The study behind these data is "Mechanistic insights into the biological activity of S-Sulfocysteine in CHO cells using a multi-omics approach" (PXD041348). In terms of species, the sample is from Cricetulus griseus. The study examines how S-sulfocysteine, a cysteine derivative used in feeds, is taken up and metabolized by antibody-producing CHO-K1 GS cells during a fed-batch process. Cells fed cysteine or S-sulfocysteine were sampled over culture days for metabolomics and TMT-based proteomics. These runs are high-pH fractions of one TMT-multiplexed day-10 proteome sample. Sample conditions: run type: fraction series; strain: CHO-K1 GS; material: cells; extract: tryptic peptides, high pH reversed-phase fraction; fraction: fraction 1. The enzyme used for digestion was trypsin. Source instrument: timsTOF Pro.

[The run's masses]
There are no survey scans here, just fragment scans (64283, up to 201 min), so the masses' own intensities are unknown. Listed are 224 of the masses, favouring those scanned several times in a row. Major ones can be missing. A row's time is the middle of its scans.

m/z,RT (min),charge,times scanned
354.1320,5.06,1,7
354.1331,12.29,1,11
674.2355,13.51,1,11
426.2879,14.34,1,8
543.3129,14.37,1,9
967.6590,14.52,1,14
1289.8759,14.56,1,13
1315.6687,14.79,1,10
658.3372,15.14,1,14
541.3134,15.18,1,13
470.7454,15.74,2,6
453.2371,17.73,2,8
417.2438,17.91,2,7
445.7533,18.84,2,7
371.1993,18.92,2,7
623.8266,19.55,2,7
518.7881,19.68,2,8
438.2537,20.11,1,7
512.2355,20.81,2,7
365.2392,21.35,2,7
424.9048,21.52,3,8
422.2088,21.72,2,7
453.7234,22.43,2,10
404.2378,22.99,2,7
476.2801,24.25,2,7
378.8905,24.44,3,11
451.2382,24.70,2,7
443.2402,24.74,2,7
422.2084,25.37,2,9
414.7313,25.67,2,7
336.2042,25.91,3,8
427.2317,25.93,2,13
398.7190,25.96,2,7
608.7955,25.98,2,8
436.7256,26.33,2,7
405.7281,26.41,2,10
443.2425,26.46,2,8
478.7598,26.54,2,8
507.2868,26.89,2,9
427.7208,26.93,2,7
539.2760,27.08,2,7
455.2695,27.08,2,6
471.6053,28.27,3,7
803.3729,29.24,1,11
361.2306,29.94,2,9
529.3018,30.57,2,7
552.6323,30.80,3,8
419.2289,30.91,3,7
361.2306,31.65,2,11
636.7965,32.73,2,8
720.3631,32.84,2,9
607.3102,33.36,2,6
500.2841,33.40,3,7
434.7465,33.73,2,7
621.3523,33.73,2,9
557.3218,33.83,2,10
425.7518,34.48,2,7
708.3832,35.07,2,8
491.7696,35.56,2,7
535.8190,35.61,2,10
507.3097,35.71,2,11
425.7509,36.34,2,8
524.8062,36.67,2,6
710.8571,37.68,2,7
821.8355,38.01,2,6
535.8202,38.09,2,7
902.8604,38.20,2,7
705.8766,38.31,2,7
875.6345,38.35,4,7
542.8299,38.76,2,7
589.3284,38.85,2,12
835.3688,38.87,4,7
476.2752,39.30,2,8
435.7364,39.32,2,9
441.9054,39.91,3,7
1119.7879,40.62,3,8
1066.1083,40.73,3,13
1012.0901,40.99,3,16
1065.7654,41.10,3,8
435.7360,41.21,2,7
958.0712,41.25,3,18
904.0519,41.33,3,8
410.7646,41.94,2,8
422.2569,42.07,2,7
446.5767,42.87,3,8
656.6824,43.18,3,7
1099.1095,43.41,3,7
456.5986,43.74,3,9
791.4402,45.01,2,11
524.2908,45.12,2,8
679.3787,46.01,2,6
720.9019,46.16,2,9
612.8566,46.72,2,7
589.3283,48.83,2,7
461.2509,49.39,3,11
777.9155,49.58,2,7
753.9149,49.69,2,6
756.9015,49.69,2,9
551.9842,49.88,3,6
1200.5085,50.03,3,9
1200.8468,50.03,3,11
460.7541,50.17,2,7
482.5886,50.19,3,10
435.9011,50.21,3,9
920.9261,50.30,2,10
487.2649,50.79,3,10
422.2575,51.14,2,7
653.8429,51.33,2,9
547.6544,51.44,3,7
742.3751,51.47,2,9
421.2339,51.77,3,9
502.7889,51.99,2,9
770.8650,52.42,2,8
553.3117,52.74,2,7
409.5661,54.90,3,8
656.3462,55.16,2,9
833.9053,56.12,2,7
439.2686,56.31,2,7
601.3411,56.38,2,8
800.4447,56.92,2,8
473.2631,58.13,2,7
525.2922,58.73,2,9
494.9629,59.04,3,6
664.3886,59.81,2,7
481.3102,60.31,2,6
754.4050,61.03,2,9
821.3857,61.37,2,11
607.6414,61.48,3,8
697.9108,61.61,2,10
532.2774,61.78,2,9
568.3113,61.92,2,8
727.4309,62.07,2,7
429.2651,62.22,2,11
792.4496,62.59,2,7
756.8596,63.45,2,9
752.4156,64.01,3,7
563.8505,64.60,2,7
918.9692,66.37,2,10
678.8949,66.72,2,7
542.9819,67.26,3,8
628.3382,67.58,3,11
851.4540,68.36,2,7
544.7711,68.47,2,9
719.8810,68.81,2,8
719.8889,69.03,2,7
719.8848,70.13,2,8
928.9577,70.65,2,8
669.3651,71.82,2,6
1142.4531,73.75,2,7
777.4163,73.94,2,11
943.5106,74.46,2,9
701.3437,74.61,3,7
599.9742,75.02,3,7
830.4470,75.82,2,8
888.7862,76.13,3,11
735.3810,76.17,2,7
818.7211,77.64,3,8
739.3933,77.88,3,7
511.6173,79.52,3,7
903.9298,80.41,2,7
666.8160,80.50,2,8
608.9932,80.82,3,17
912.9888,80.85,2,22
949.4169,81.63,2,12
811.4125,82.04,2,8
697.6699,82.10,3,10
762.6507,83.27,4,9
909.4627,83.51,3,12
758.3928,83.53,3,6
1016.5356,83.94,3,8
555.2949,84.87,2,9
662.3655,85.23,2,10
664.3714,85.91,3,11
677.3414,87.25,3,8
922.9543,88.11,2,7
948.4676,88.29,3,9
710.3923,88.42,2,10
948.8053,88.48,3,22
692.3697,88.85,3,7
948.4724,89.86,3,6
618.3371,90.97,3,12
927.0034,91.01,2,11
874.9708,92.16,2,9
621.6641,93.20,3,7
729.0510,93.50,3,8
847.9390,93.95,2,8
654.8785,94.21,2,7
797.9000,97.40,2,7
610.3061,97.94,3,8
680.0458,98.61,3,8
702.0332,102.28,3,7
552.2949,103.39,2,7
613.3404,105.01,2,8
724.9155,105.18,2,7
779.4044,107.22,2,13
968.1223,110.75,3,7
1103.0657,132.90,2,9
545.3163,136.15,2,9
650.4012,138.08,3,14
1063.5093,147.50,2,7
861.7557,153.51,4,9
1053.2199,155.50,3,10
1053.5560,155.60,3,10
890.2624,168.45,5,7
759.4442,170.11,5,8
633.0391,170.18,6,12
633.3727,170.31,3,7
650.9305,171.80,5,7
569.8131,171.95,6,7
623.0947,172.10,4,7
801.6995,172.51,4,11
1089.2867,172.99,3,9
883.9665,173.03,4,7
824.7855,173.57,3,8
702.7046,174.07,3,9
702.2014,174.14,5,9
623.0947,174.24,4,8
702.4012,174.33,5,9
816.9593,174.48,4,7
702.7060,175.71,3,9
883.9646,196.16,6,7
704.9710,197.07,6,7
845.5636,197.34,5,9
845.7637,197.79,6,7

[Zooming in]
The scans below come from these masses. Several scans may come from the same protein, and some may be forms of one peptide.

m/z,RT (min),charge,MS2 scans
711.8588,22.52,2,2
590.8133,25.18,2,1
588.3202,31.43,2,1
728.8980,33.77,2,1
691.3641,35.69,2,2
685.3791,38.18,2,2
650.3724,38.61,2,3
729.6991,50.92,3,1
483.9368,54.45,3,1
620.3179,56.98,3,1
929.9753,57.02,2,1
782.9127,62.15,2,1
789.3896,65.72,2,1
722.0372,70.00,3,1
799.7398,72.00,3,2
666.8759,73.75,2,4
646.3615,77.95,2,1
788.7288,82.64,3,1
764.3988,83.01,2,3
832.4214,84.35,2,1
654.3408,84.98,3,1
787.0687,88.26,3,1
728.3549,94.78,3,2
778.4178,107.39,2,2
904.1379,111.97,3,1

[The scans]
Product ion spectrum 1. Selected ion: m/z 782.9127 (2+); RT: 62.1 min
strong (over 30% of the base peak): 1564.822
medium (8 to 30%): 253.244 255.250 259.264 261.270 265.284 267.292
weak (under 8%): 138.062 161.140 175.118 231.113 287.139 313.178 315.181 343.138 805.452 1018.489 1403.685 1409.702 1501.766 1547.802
Identified fragments:
m/z 175.118: y1
m/z 287.139: y2-NH3
m/z 805.452: b5
m/z 1018.489: y9
m/z 1564.822: p
Possible peptides:
* (+304.21)-LENGSITQNER [0.90]
Protein: Inositol 1,4,5-trisphosphate receptor (A0A8C2MW07)

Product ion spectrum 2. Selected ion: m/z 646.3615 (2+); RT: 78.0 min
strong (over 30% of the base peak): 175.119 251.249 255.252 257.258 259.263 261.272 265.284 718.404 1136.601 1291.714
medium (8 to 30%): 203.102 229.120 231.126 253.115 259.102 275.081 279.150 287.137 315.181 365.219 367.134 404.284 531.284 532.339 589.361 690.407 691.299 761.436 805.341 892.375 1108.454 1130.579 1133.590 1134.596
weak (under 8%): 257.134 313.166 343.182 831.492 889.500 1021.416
Identified fragments:
m/z 175.119: y1
m/z 287.137: y2-NH3
m/z 531.284: y4
m/z 761.436: b4
m/z 889.500: b5
m/z 1291.714: p
Possible peptides:
* (+304.21)-EVLDQVER [0.40]
Protein: Tyrosine-protein kinase (Src, A0A9J7GY37), if the peptide is right
Probable second peptide in the scan: (+304.21)-VQGELSESNC(+57.02)GAMPR/3 at m/z 646.98, with b2 532.339, b3 589.361, y6 691.299, b4 718.404, y7 805.341, b5 831.492, y8 892.375, y9 1021.416, y10 1108.454, b8 1134.596

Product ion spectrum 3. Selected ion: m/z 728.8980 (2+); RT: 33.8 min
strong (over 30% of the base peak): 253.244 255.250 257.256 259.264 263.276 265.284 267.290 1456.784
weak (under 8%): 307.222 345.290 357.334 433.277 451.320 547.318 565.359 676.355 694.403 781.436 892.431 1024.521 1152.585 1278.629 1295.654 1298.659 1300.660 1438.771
Identified fragments:
m/z 433.277: b1
m/z 451.320: y1
m/z 547.318: b2
m/z 565.359: y2
m/z 676.355: b3
m/z 694.403: y3
m/z 781.436: y4
m/z 892.431: b5
m/z 1024.521: y6
m/z 1456.784: p
Possible peptides:
* (+304.21)-QNESENK(+304.21) [0.90]
Protein: Inositol 1,4,5-trisphosphate receptor (A0A8C2MW07)

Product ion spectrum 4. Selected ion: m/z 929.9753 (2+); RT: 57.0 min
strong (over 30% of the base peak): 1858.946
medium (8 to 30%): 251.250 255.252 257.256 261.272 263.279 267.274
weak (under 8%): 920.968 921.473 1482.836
Identified fragments:
m/z 920.968: p-H2O++
m/z 921.473: p-NH3++
m/z 1858.946: p
Possible peptides:
* (+304.21)-GADC(+57.02)QEVSQEK(+304.21) [0.60]
Protein: Transcriptional regulator ATRX (I79_012480, G3HNY0), if the peptide is right

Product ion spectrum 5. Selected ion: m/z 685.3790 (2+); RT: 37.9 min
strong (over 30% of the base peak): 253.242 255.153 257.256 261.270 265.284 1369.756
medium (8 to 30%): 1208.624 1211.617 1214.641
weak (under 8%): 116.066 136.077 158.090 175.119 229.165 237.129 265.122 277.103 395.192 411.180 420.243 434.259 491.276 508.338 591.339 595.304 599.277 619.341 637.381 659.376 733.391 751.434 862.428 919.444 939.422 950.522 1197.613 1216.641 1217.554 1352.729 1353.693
Identified fragments:
m/z 420.243: b1
m/z 491.276: b2
m/z 508.338: y2
m/z 591.339: a3
m/z 619.341: b3
m/z 637.381: y3
m/z 733.391: b4
m/z 751.434: y4
m/z 862.428: b5
m/z 919.444: b6
m/z 950.522: y6
m/z 1369.756: p
Possible peptides:
* (+304.21)-DAQNEGK(+304.21) [0.90]
Protein: Inositol 1,4,5-trisphosphate receptor (A0A8C2MW07)

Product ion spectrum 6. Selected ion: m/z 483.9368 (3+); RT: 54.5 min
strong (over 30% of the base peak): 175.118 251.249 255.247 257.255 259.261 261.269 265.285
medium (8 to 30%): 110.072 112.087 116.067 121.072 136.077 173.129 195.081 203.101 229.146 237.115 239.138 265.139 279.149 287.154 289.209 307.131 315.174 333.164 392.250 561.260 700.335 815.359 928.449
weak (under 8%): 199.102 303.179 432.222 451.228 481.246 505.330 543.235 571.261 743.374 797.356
Identified fragments:
m/z 112.087: R-NH3 immonium
m/z 175.118: y1
m/z 303.179: y2
m/z 392.250: b1
m/z 432.222: y3
m/z 505.330: b2
m/z 561.260: y4
m/z 700.335: y5-NH3
m/z 815.359: y6-NH3
m/z 928.449: y7-NH3
Possible peptides:
* (+304.21)-SILDREEQR [0.90]
Protein: RING-type E3 ubiquitin transferase (H671_3g9752, A0A061IEZ6)

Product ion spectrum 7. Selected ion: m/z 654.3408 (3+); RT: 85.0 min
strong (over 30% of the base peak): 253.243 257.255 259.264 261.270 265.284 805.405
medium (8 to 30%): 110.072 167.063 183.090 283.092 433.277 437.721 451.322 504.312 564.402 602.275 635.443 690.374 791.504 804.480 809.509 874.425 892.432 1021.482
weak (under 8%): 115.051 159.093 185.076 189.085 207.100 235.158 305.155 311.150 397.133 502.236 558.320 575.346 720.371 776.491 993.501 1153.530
Identified fragments:
m/z 433.277: b1
m/z 451.322: y1
m/z 504.312: b2
m/z 558.320: b3-NH3
m/z 564.402: y2
m/z 575.346: b3
m/z 635.443: y3
m/z 690.374: b4
m/z 791.504: y5-H2O
m/z 805.405: b5
m/z 809.509: y5
m/z 874.425: b6-H2O
m/z 892.432: b6
m/z 1021.482: b7
Possible peptides:
* (+304.21)-QAADDSEMSSALK(+304.21) [0.99]
Protein: Transcriptional regulator ATRX (I79_012480, G3HNY0)

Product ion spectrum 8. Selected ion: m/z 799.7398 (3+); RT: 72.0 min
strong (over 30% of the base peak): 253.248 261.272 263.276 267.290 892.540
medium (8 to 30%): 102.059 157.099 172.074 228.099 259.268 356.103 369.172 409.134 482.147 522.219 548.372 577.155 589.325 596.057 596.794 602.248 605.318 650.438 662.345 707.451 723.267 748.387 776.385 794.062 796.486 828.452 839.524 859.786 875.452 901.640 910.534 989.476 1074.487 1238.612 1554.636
Identified fragments:
m/z 589.325: y9++
m/z 605.318: b4
m/z 662.345: b5
m/z 748.387: a6
m/z 776.385: b6
m/z 794.062: p-NH3+++
m/z 875.452: b7
m/z 892.540: y6
Possible peptides:
* (+304.21)-GGGEGNVDETGNNPSGSLK(+304.21) [0.90]
Protein: Transcriptional regulator ATRX (I79_012480, G3HNY0)

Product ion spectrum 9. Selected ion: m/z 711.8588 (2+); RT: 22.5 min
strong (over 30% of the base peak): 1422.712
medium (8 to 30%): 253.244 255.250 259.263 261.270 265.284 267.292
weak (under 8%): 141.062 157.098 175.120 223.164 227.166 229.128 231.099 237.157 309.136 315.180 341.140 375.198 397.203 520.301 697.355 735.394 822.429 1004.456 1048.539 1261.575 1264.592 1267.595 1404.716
Identified fragments:
m/z 175.120: y1
m/z 229.128: y2-NH3
m/z 375.198: y3
m/z 520.301: b2
m/z 735.394: b4
m/z 822.429: b5
m/z 1004.456: y9
m/z 1048.539: b7
m/z 1422.712: p
Possible peptides:
* (+304.21)-NTQSSPEEAR [0.90]
Protein: Neuroblastoma-amplified sequence isoform X1 (Nbas, A0A9J7G9A5)

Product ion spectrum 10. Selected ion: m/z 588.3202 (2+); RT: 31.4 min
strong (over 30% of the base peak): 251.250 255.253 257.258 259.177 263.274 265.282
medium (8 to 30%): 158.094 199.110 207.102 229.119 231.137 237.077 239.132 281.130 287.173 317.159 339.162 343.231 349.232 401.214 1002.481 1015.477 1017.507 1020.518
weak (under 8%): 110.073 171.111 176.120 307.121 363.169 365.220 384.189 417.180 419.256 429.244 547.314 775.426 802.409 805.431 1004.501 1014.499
Identified fragments:
m/z 158.094: y1-NH3
m/z 384.189: y3-NH3
m/z 401.214: y3
m/z 419.256: b1
m/z 547.314: b2
m/z 775.426: b4
Possible peptides:
* (+304.21)-NQVEPER [0.90]
Protein: RING-type E3 ubiquitin transferase (H671_3g9752, A0A061IEZ6)

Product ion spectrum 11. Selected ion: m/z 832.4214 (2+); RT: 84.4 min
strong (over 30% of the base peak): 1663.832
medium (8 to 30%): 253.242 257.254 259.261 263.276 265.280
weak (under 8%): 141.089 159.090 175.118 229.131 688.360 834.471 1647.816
Identified fragments:
m/z 159.090: W immonium
m/z 175.118: y1
m/z 229.131: y2-NH3
m/z 688.360: y6
m/z 1663.832: p
Possible peptides:
* (+304.21)-QQGGWDAEELAR [0.60]
Protein: Neuroblastoma-amplified sequence isoform X1 (Nbas, A0A9J7G9A5), if the peptide is right

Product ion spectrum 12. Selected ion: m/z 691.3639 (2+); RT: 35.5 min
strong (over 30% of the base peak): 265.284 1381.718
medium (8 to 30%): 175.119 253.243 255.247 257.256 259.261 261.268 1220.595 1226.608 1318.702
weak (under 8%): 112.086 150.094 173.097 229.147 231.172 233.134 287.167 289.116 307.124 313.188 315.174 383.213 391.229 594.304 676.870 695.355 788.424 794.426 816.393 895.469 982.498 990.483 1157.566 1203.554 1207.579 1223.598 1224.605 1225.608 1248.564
Identified fragments:
m/z 112.086: R-NH3 immonium
m/z 175.119: y1
m/z 594.304: b3
m/z 695.355: b4
m/z 788.424: y7
m/z 794.426: b5
m/z 895.469: b6
m/z 982.498: b7
m/z 990.483: y9
m/z 1381.718: p
Possible peptides:
* (+304.21)-SSDTVTSPQR [0.90]
Protein: Tyrosine-protein kinase (Src, A0A9J7GY37)

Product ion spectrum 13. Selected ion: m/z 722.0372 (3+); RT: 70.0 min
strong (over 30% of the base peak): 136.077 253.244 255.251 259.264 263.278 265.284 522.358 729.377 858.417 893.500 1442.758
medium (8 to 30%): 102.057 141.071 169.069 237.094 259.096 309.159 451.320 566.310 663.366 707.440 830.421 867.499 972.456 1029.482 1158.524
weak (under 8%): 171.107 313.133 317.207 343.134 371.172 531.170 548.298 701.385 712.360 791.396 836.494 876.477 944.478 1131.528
Identified fragments:
m/z 136.077: Y immonium
m/z 451.320: y1
m/z 522.358: y2
m/z 548.298: b3-H2O
m/z 566.310: b3
m/z 707.440: y4
m/z 729.377: b4
m/z 791.396: y12-NH3++
m/z 830.421: a5
m/z 858.417: b5
m/z 876.477: y6-NH3
m/z 893.500: y6
m/z 972.456: b6
m/z 1029.482: b7
m/z 1158.524: b8
Possible peptides:
* (+304.21)-SSSYENGEIGEGQAK(+304.21) [0.99]
Protein: Inositol 1,4,5-trisphosphate receptor (A0A8C2MW07)

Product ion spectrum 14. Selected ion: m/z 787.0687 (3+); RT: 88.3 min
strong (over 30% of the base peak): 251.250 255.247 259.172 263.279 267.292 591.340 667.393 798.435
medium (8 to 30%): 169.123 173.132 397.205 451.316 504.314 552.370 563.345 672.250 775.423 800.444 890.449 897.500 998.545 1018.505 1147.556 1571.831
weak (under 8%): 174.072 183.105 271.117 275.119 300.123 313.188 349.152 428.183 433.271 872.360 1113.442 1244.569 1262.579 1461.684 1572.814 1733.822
Identified fragments:
m/z 433.271: b1
m/z 451.316: y1
m/z 504.314: b2
m/z 552.370: y2
m/z 563.345: a3
m/z 591.340: b3
m/z 667.393: y3
m/z 775.423: b5
m/z 798.435: y4
m/z 890.449: b6
m/z 897.500: y5
m/z 998.545: y6
m/z 1018.505: b7
m/z 1147.556: b8
m/z 1244.569: b9-H2O
m/z 1262.579: b9
Possible peptides:
* (+304.21)-QASPSDQEDVTVMDTK(+304.21) [0.99]
Protein: Inositol 1,4,5-trisphosphate receptor (A0A8C2MW07)

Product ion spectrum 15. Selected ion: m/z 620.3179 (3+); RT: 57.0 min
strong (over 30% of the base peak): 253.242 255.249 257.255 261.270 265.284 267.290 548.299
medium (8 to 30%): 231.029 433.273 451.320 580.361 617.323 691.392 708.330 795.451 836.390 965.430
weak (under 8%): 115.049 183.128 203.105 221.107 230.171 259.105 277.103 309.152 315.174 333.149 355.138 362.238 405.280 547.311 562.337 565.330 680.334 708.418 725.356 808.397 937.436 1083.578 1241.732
Identified fragments:
m/z 362.238: b1
m/z 405.280: a2
m/z 433.273: b2
m/z 451.320: y1
m/z 548.299: b3
m/z 580.361: y2
m/z 680.334: a4
m/z 691.392: y3-NH3
m/z 708.330: b4
m/z 708.418: y3
m/z 795.451: y4
m/z 808.397: a5
m/z 836.390: b5
m/z 937.436: a6
m/z 965.430: b6
Possible peptides:
* (+304.21)-GADC(+57.02)QEVSQEK(+304.21) [0.99]
Protein: Transcriptional regulator ATRX (I79_012480, G3HNY0)

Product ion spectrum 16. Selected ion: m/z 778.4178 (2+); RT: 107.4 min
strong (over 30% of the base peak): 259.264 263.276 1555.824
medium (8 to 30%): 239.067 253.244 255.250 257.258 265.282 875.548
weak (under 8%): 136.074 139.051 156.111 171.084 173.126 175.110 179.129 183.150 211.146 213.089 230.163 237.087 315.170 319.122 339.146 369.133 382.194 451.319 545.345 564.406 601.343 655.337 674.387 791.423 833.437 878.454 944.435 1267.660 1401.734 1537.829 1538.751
Identified fragments:
m/z 545.345: y5
m/z 674.387: y6
m/z 1555.824: p
Possible peptides:
* (+304.21)-DSFVEEGSILR [0.60]
Protein: Inositol 1,4,5-trisphosphate receptor (A0A8C2MW07), if the peptide is right

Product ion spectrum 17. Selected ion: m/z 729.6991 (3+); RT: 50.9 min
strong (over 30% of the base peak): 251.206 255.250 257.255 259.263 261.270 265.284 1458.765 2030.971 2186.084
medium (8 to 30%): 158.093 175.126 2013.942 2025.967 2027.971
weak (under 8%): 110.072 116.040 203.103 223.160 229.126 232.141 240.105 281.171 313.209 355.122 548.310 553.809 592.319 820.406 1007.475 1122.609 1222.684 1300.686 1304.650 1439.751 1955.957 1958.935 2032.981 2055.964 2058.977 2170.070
Identified fragments:
m/z 158.093: y1-NH3
m/z 232.141: y2
m/z 548.310: b3
m/z 820.406: y11++
m/z 1222.684: y8
m/z 1955.957: b12
Possible peptides:
* (+304.21)-GADC(+57.02)QEVSQEK(+304.21)DGR [0.60]
Protein: Transcriptional regulator ATRX (I79_012480, G3HNY0), if the peptide is right

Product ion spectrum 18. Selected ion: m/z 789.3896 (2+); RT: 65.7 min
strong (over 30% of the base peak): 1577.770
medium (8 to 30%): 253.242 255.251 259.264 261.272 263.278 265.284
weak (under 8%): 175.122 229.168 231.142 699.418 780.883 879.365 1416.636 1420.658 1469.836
Identified fragments:
m/z 175.122: y1
m/z 699.418: y7
m/z 780.883: p-NH3++
m/z 879.365: b5
m/z 1577.770: p
Possible peptides:
* (+304.21)-DDDNDLVASGPR [0.60]
Protein: Inositol 1,4,5-trisphosphate receptor (A0A8C2MW07), if the peptide is right

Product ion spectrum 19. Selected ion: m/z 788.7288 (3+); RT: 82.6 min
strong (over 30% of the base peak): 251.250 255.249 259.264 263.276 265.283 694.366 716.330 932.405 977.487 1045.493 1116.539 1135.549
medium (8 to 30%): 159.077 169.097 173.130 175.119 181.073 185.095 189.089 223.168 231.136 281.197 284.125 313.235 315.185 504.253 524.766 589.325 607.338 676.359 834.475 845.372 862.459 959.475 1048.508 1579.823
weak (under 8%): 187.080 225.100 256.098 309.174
Identified fragments:
m/z 159.077: int(AS)
m/z 169.097: int(PA)
m/z 175.119: y1
m/z 284.125: int(PAD)
m/z 504.253: y4
m/z 589.325: b3-H2O
m/z 607.338: b3
m/z 676.359: b4-H2O
m/z 694.366: b4
m/z 716.330: y6
m/z 845.372: y7
m/z 862.459: b6
m/z 932.405: y8
m/z 959.475: b7-H2O
m/z 977.487: b7
m/z 1045.493: y9
m/z 1116.539: y10
m/z 1135.549: b9
Possible peptides:
* (+304.21)-SQSSPADASIALSEPDQNSR [0.99]
Protein: RING-type E3 ubiquitin transferase (Ttc3, A0A9J7FYN8)

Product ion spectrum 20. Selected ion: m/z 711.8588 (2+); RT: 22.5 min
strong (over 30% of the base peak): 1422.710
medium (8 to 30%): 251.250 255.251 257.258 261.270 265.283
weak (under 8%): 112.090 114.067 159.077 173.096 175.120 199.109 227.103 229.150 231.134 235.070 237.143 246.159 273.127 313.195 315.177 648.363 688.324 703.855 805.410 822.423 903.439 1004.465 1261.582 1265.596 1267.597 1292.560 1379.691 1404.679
Same precursor as scan 9 and at about the same time. The peaks in common include scan 9's b5, y1 and y9.
Identified fragments:
m/z 175.120: y1
m/z 246.159: y2
m/z 648.363: b3
m/z 688.324: y6
m/z 805.410: b5-NH3
m/z 822.423: b5
m/z 1004.465: y9
m/z 1422.710: p
Possible peptides:
* (+304.21)-NTQSSPEEAR [0.90]
Protein: Neuroblastoma-amplified sequence isoform X1 (Nbas, A0A9J7G9A5)

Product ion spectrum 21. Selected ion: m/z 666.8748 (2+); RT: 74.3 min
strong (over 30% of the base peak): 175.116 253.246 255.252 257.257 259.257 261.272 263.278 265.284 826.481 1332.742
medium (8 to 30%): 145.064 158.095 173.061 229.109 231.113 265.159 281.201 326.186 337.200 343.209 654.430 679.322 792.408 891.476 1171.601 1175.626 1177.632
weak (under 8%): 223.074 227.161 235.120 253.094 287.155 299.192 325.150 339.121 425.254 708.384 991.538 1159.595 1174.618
Identified fragments:
m/z 158.095: y1-NH3
m/z 326.186: y3-NH3
m/z 343.209: y3
m/z 425.254: y4-NH3
m/z 654.430: y6
m/z 679.322: b4
m/z 792.408: b5
m/z 826.481: y8
m/z 891.476: b6
m/z 1332.742: p
Possible peptides:
* (+304.21)-SDGDLVVPAR [0.99]
Protein: Methylmalonic aciduria (cobalamin deficiency) type A (Mmaa, G3H9G9)

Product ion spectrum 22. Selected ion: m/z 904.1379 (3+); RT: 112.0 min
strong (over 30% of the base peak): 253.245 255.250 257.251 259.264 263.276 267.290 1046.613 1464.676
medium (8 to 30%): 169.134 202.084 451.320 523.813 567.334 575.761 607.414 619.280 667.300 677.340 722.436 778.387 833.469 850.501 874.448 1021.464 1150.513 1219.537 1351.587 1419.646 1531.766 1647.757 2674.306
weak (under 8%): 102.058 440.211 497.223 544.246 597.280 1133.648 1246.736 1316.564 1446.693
Identified fragments:
m/z 202.084: int(SN)
m/z 440.211: int(PVQD)
m/z 451.320: y1
m/z 523.813: y7++
m/z 567.334: y8++
m/z 607.414: y3
m/z 677.340: b4
m/z 722.436: y4
m/z 778.387: b5
m/z 833.469: y5-NH3
m/z 850.501: y5
m/z 1021.464: b7
m/z 1046.613: y7
m/z 1133.648: y8
m/z 1150.513: b8
m/z 1219.537: b9-H2O
m/z 1246.736: y9
m/z 1351.587: b10
m/z 1446.693: b11-H2O
m/z 1464.676: b11
m/z 1647.757: b13-NH3
Possible peptides:
* (+304.21)-GGEETNEESNLLSPVQDGVK(+304.21) [0.99]
Protein: Inositol 1,4,5-trisphosphate receptor (A0A8C2MW07)

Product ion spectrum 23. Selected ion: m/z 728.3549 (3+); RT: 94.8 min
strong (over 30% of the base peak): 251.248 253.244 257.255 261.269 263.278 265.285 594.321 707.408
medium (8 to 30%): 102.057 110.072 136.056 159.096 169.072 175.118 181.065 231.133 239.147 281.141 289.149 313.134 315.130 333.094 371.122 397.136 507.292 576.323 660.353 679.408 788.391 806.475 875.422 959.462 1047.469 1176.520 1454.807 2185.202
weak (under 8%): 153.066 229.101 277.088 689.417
Identified fragments:
m/z 175.118: y1
m/z 507.292: b2
m/z 594.321: b3
m/z 707.408: b4
m/z 788.391: y6
m/z 806.475: b5
m/z 875.422: y7
m/z 1047.469: y9
m/z 1176.520: y10
Possible peptides:
* (+304.21)-AMSLVSNEGDSEQNEIR [0.99]
Protein: Inositol 1,4,5-trisphosphate receptor (A0A8C2MW07)

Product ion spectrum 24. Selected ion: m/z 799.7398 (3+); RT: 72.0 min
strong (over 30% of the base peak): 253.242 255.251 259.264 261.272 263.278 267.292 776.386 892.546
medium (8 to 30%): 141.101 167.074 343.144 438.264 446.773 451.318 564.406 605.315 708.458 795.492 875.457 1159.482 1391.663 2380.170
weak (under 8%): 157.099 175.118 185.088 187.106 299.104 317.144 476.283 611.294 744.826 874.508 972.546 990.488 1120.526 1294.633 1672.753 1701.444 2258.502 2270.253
Same precursor as scan 8 and at about the same time. Recurring here: that scan's b4, b6, b7 and y6.
Identified fragments:
m/z 438.264: y6-NH3++
m/z 446.773: y6++
m/z 451.318: y1
m/z 476.283: b3
m/z 564.406: y2
m/z 605.315: b4
m/z 708.458: y4
m/z 776.386: b6
m/z 795.492: y5
m/z 875.457: b7
m/z 892.546: y6
m/z 990.488: b8
m/z 1391.663: b12
m/z 1672.753: b15-NH3
Possible peptides:
* (+304.21)-GGGEGNVDETGNNPSGSLK(+304.21) [0.99]
Protein: Transcriptional regulator ATRX (I79_012480, G3HNY0)

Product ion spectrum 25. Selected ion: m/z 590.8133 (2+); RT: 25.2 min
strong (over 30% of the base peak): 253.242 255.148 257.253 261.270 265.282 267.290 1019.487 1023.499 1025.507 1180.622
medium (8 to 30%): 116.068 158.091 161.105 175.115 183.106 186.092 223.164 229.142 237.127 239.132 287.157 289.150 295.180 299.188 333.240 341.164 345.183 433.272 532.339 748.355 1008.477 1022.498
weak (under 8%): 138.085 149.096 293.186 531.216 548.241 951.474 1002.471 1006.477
Identified fragments:
m/z 158.091: y1-NH3
m/z 433.272: b1
m/z 531.216: y5-NH3
m/z 532.339: b2
m/z 548.241: y5
m/z 748.355: y7
m/z 1180.622: p
Possible peptides:
* (+304.21)-QVTNSGDR [0.90]
Protein: Neuroblastoma-amplified sequence isoform X1 (Nbas, A0A9J7G9A5)

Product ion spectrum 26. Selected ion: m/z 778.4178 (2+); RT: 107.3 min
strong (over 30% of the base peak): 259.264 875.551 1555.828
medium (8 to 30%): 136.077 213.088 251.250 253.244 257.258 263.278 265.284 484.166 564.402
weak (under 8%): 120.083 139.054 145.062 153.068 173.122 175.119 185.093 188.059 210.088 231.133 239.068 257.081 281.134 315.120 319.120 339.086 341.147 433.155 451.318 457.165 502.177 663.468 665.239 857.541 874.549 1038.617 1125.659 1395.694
Identified fragments:
m/z 120.083: F immonium
m/z 175.119: y1
m/z 1555.828: p
Possible peptides:
* (+304.21)-DSFVEEGSILR [0.60]
Protein: Inositol 1,4,5-trisphosphate receptor (A0A8C2MW07), if the peptide is right

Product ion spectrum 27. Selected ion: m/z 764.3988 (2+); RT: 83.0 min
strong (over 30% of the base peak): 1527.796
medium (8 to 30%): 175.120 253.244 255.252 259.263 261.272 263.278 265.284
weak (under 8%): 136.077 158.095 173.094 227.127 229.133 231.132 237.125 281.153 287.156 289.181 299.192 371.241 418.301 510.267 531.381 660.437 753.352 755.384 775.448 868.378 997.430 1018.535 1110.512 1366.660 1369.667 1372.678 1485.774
Identified fragments:
m/z 136.077: Y immonium
m/z 158.095: y1-NH3
m/z 175.120: y1
m/z 229.133: y2-NH3
m/z 418.301: b1
m/z 510.267: y4
m/z 531.381: b2
m/z 660.437: b3
m/z 753.352: y6
m/z 755.384: p-H2O++
m/z 775.448: b4
m/z 868.378: y7
m/z 997.430: y8
m/z 1018.535: b6
m/z 1110.512: y9
m/z 1527.796: p
Possible peptides:
* (+304.21)-LIEDNEYTAR [0.70]
* (+304.21)-IIEDNEYTAR [0.30]
Leucine and isoleucine cannot be told apart here.
Protein: Tyrosine-protein kinase (Src, A0A9J7GY37)

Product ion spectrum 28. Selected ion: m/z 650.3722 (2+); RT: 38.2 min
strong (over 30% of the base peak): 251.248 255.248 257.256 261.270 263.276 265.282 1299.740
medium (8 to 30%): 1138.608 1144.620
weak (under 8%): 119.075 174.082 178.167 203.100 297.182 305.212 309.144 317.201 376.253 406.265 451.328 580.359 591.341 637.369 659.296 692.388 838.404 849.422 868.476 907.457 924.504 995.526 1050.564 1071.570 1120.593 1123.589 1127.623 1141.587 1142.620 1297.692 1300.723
Identified fragments:
m/z 305.212: cleaved tag
m/z 376.253: b1
m/z 451.328: y1
m/z 580.359: y2
m/z 591.341: b4
m/z 692.388: y3-NH3
m/z 849.422: b6
m/z 907.457: y6-NH3
m/z 924.504: y6
m/z 1299.740: p
Possible peptides:
* (+304.21)-AGSAEEK(+304.21) [0.45]
Protein: Inositol 1,4,5-trisphosphate receptor (A0A8C2MW07), if the peptide is right

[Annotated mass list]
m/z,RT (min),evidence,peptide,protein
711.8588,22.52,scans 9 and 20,(+304.21)-NTQSSPEEAR,Nbas
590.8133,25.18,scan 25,(+304.21)-QVTNSGDR,Nbas
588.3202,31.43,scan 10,(+304.21)-NQVEPER,RING-type E3 ubiquitin transferase (A0A061IEZ6)
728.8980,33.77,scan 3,(+304.21)-QNESENK(+304.21),"Inositol 1,4,5-trisphosphate receptor (A0A8C2MW07)"
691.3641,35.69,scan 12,(+304.21)-SSDTVTSPQR,Src
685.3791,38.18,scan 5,(+304.21)-DAQNEGK(+304.21),"Inositol 1,4,5-trisphosphate receptor (A0A8C2MW07)"
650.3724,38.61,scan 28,(+304.21)-AGSAEEK(+304.21) (only a guess),"Inositol 1,4,5-trisphosphate receptor (A0A8C2MW07), if the peptide is right"
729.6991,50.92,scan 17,(+304.21)-GADC(+57.02)QEVSQEK(+304.21)DGR (uncertain),"Transcriptional regulator ATRX (G3HNY0), if the peptide is right"
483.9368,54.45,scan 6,(+304.21)-SILDREEQR,RING-type E3 ubiquitin transferase (A0A061IEZ6)
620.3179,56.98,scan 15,(+304.21)-GADC(+57.02)QEVSQEK(+304.21),Transcriptional regulator ATRX (G3HNY0)
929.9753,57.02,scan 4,(+304.21)-GADC(+57.02)QEVSQEK(+304.21) (uncertain),"Transcriptional regulator ATRX (G3HNY0), if the peptide is right"
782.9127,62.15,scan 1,(+304.21)-LENGSITQNER,"Inositol 1,4,5-trisphosphate receptor (A0A8C2MW07)"
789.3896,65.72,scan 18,(+304.21)-DDDNDLVASGPR (uncertain),"Inositol 1,4,5-trisphosphate receptor (A0A8C2MW07), if the peptide is right"
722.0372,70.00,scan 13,(+304.21)-SSSYENGEIGEGQAK(+304.21),"Inositol 1,4,5-trisphosphate receptor (A0A8C2MW07)"
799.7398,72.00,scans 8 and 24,(+304.21)-GGGEGNVDETGNNPSGSLK(+304.21),Transcriptional regulator ATRX (G3HNY0)
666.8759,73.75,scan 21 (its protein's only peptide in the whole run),(+304.21)-SDGDLVVPAR,Mmaa (rests on one peptide)
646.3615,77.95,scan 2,(+304.21)-EVLDQVER (only a guess),"Src, if the peptide is right"
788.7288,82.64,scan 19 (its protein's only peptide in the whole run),(+304.21)-SQSSPADASIALSEPDQNSR,Ttc3 (rests on one peptide)
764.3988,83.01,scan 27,(+304.21)-LIEDNEYTAR (I or L uncertain),Src
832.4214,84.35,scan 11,(+304.21)-QQGGWDAEELAR (uncertain),"Nbas, if the peptide is right"
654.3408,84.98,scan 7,(+304.21)-QAADDSEMSSALK(+304.21),Transcriptional regulator ATRX (G3HNY0)
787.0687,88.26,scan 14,(+304.21)-QASPSDQEDVTVMDTK(+304.21),"Inositol 1,4,5-trisphosphate receptor (A0A8C2MW07)"
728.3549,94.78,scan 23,(+304.21)-AMSLVSNEGDSEQNEIR,"Inositol 1,4,5-trisphosphate receptor (A0A8C2MW07)"
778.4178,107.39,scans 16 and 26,(+304.21)-DSFVEEGSILR (uncertain),"Inositol 1,4,5-trisphosphate receptor (A0A8C2MW07), if the peptide is right"
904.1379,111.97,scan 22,(+304.21)-GGEETNEESNLLSPVQDGVK(+304.21),"Inositol 1,4,5-trisphosphate receptor (A0A8C2MW07)"

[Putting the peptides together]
- Scans 1, 3, 5, 13, 14, 22 and 23: 7 peptides of Inositol 1,4,5-trisphosphate receptor (A0A8C2MW07). These scans cover residues 102-108, 324-330, 459-469, 955-970, 1133-1167 and 2631-2647 of its 2701 residues. Scans 16, 18, 26 and 28 may belong here too.
- Scans 6 and 10: 2 peptides of RING-type E3 ubiquitin transferase (H671_3g9752, A0A061IEZ6). These scans cover residues 417-423 and 435-443 of its 731 residues.
- Scans 7, 8, 15 and 24: 3 peptides of Transcriptional regulator ATRX (I79_012480, G3HNY0). These scans cover residues 481-493, 702-712 and 1819-1837 of its 2344 residues. Scans 4 and 17 may belong here too.
- Scans 9, 20 and 25: 2 peptides of Neuroblastoma-amplified sequence isoform X1 (Nbas, A0A9J7G9A5). These scans cover residues 284-291 and 1063-1072 of its 2360 residues. Scan 11 may belong here too.
- Scans 12 and 27: 2 peptides of Tyrosine-protein kinase (Src, A0A9J7GY37). These scans cover residues 69-78 and 431-440 of its 554 residues. Scan 2 may belong here too.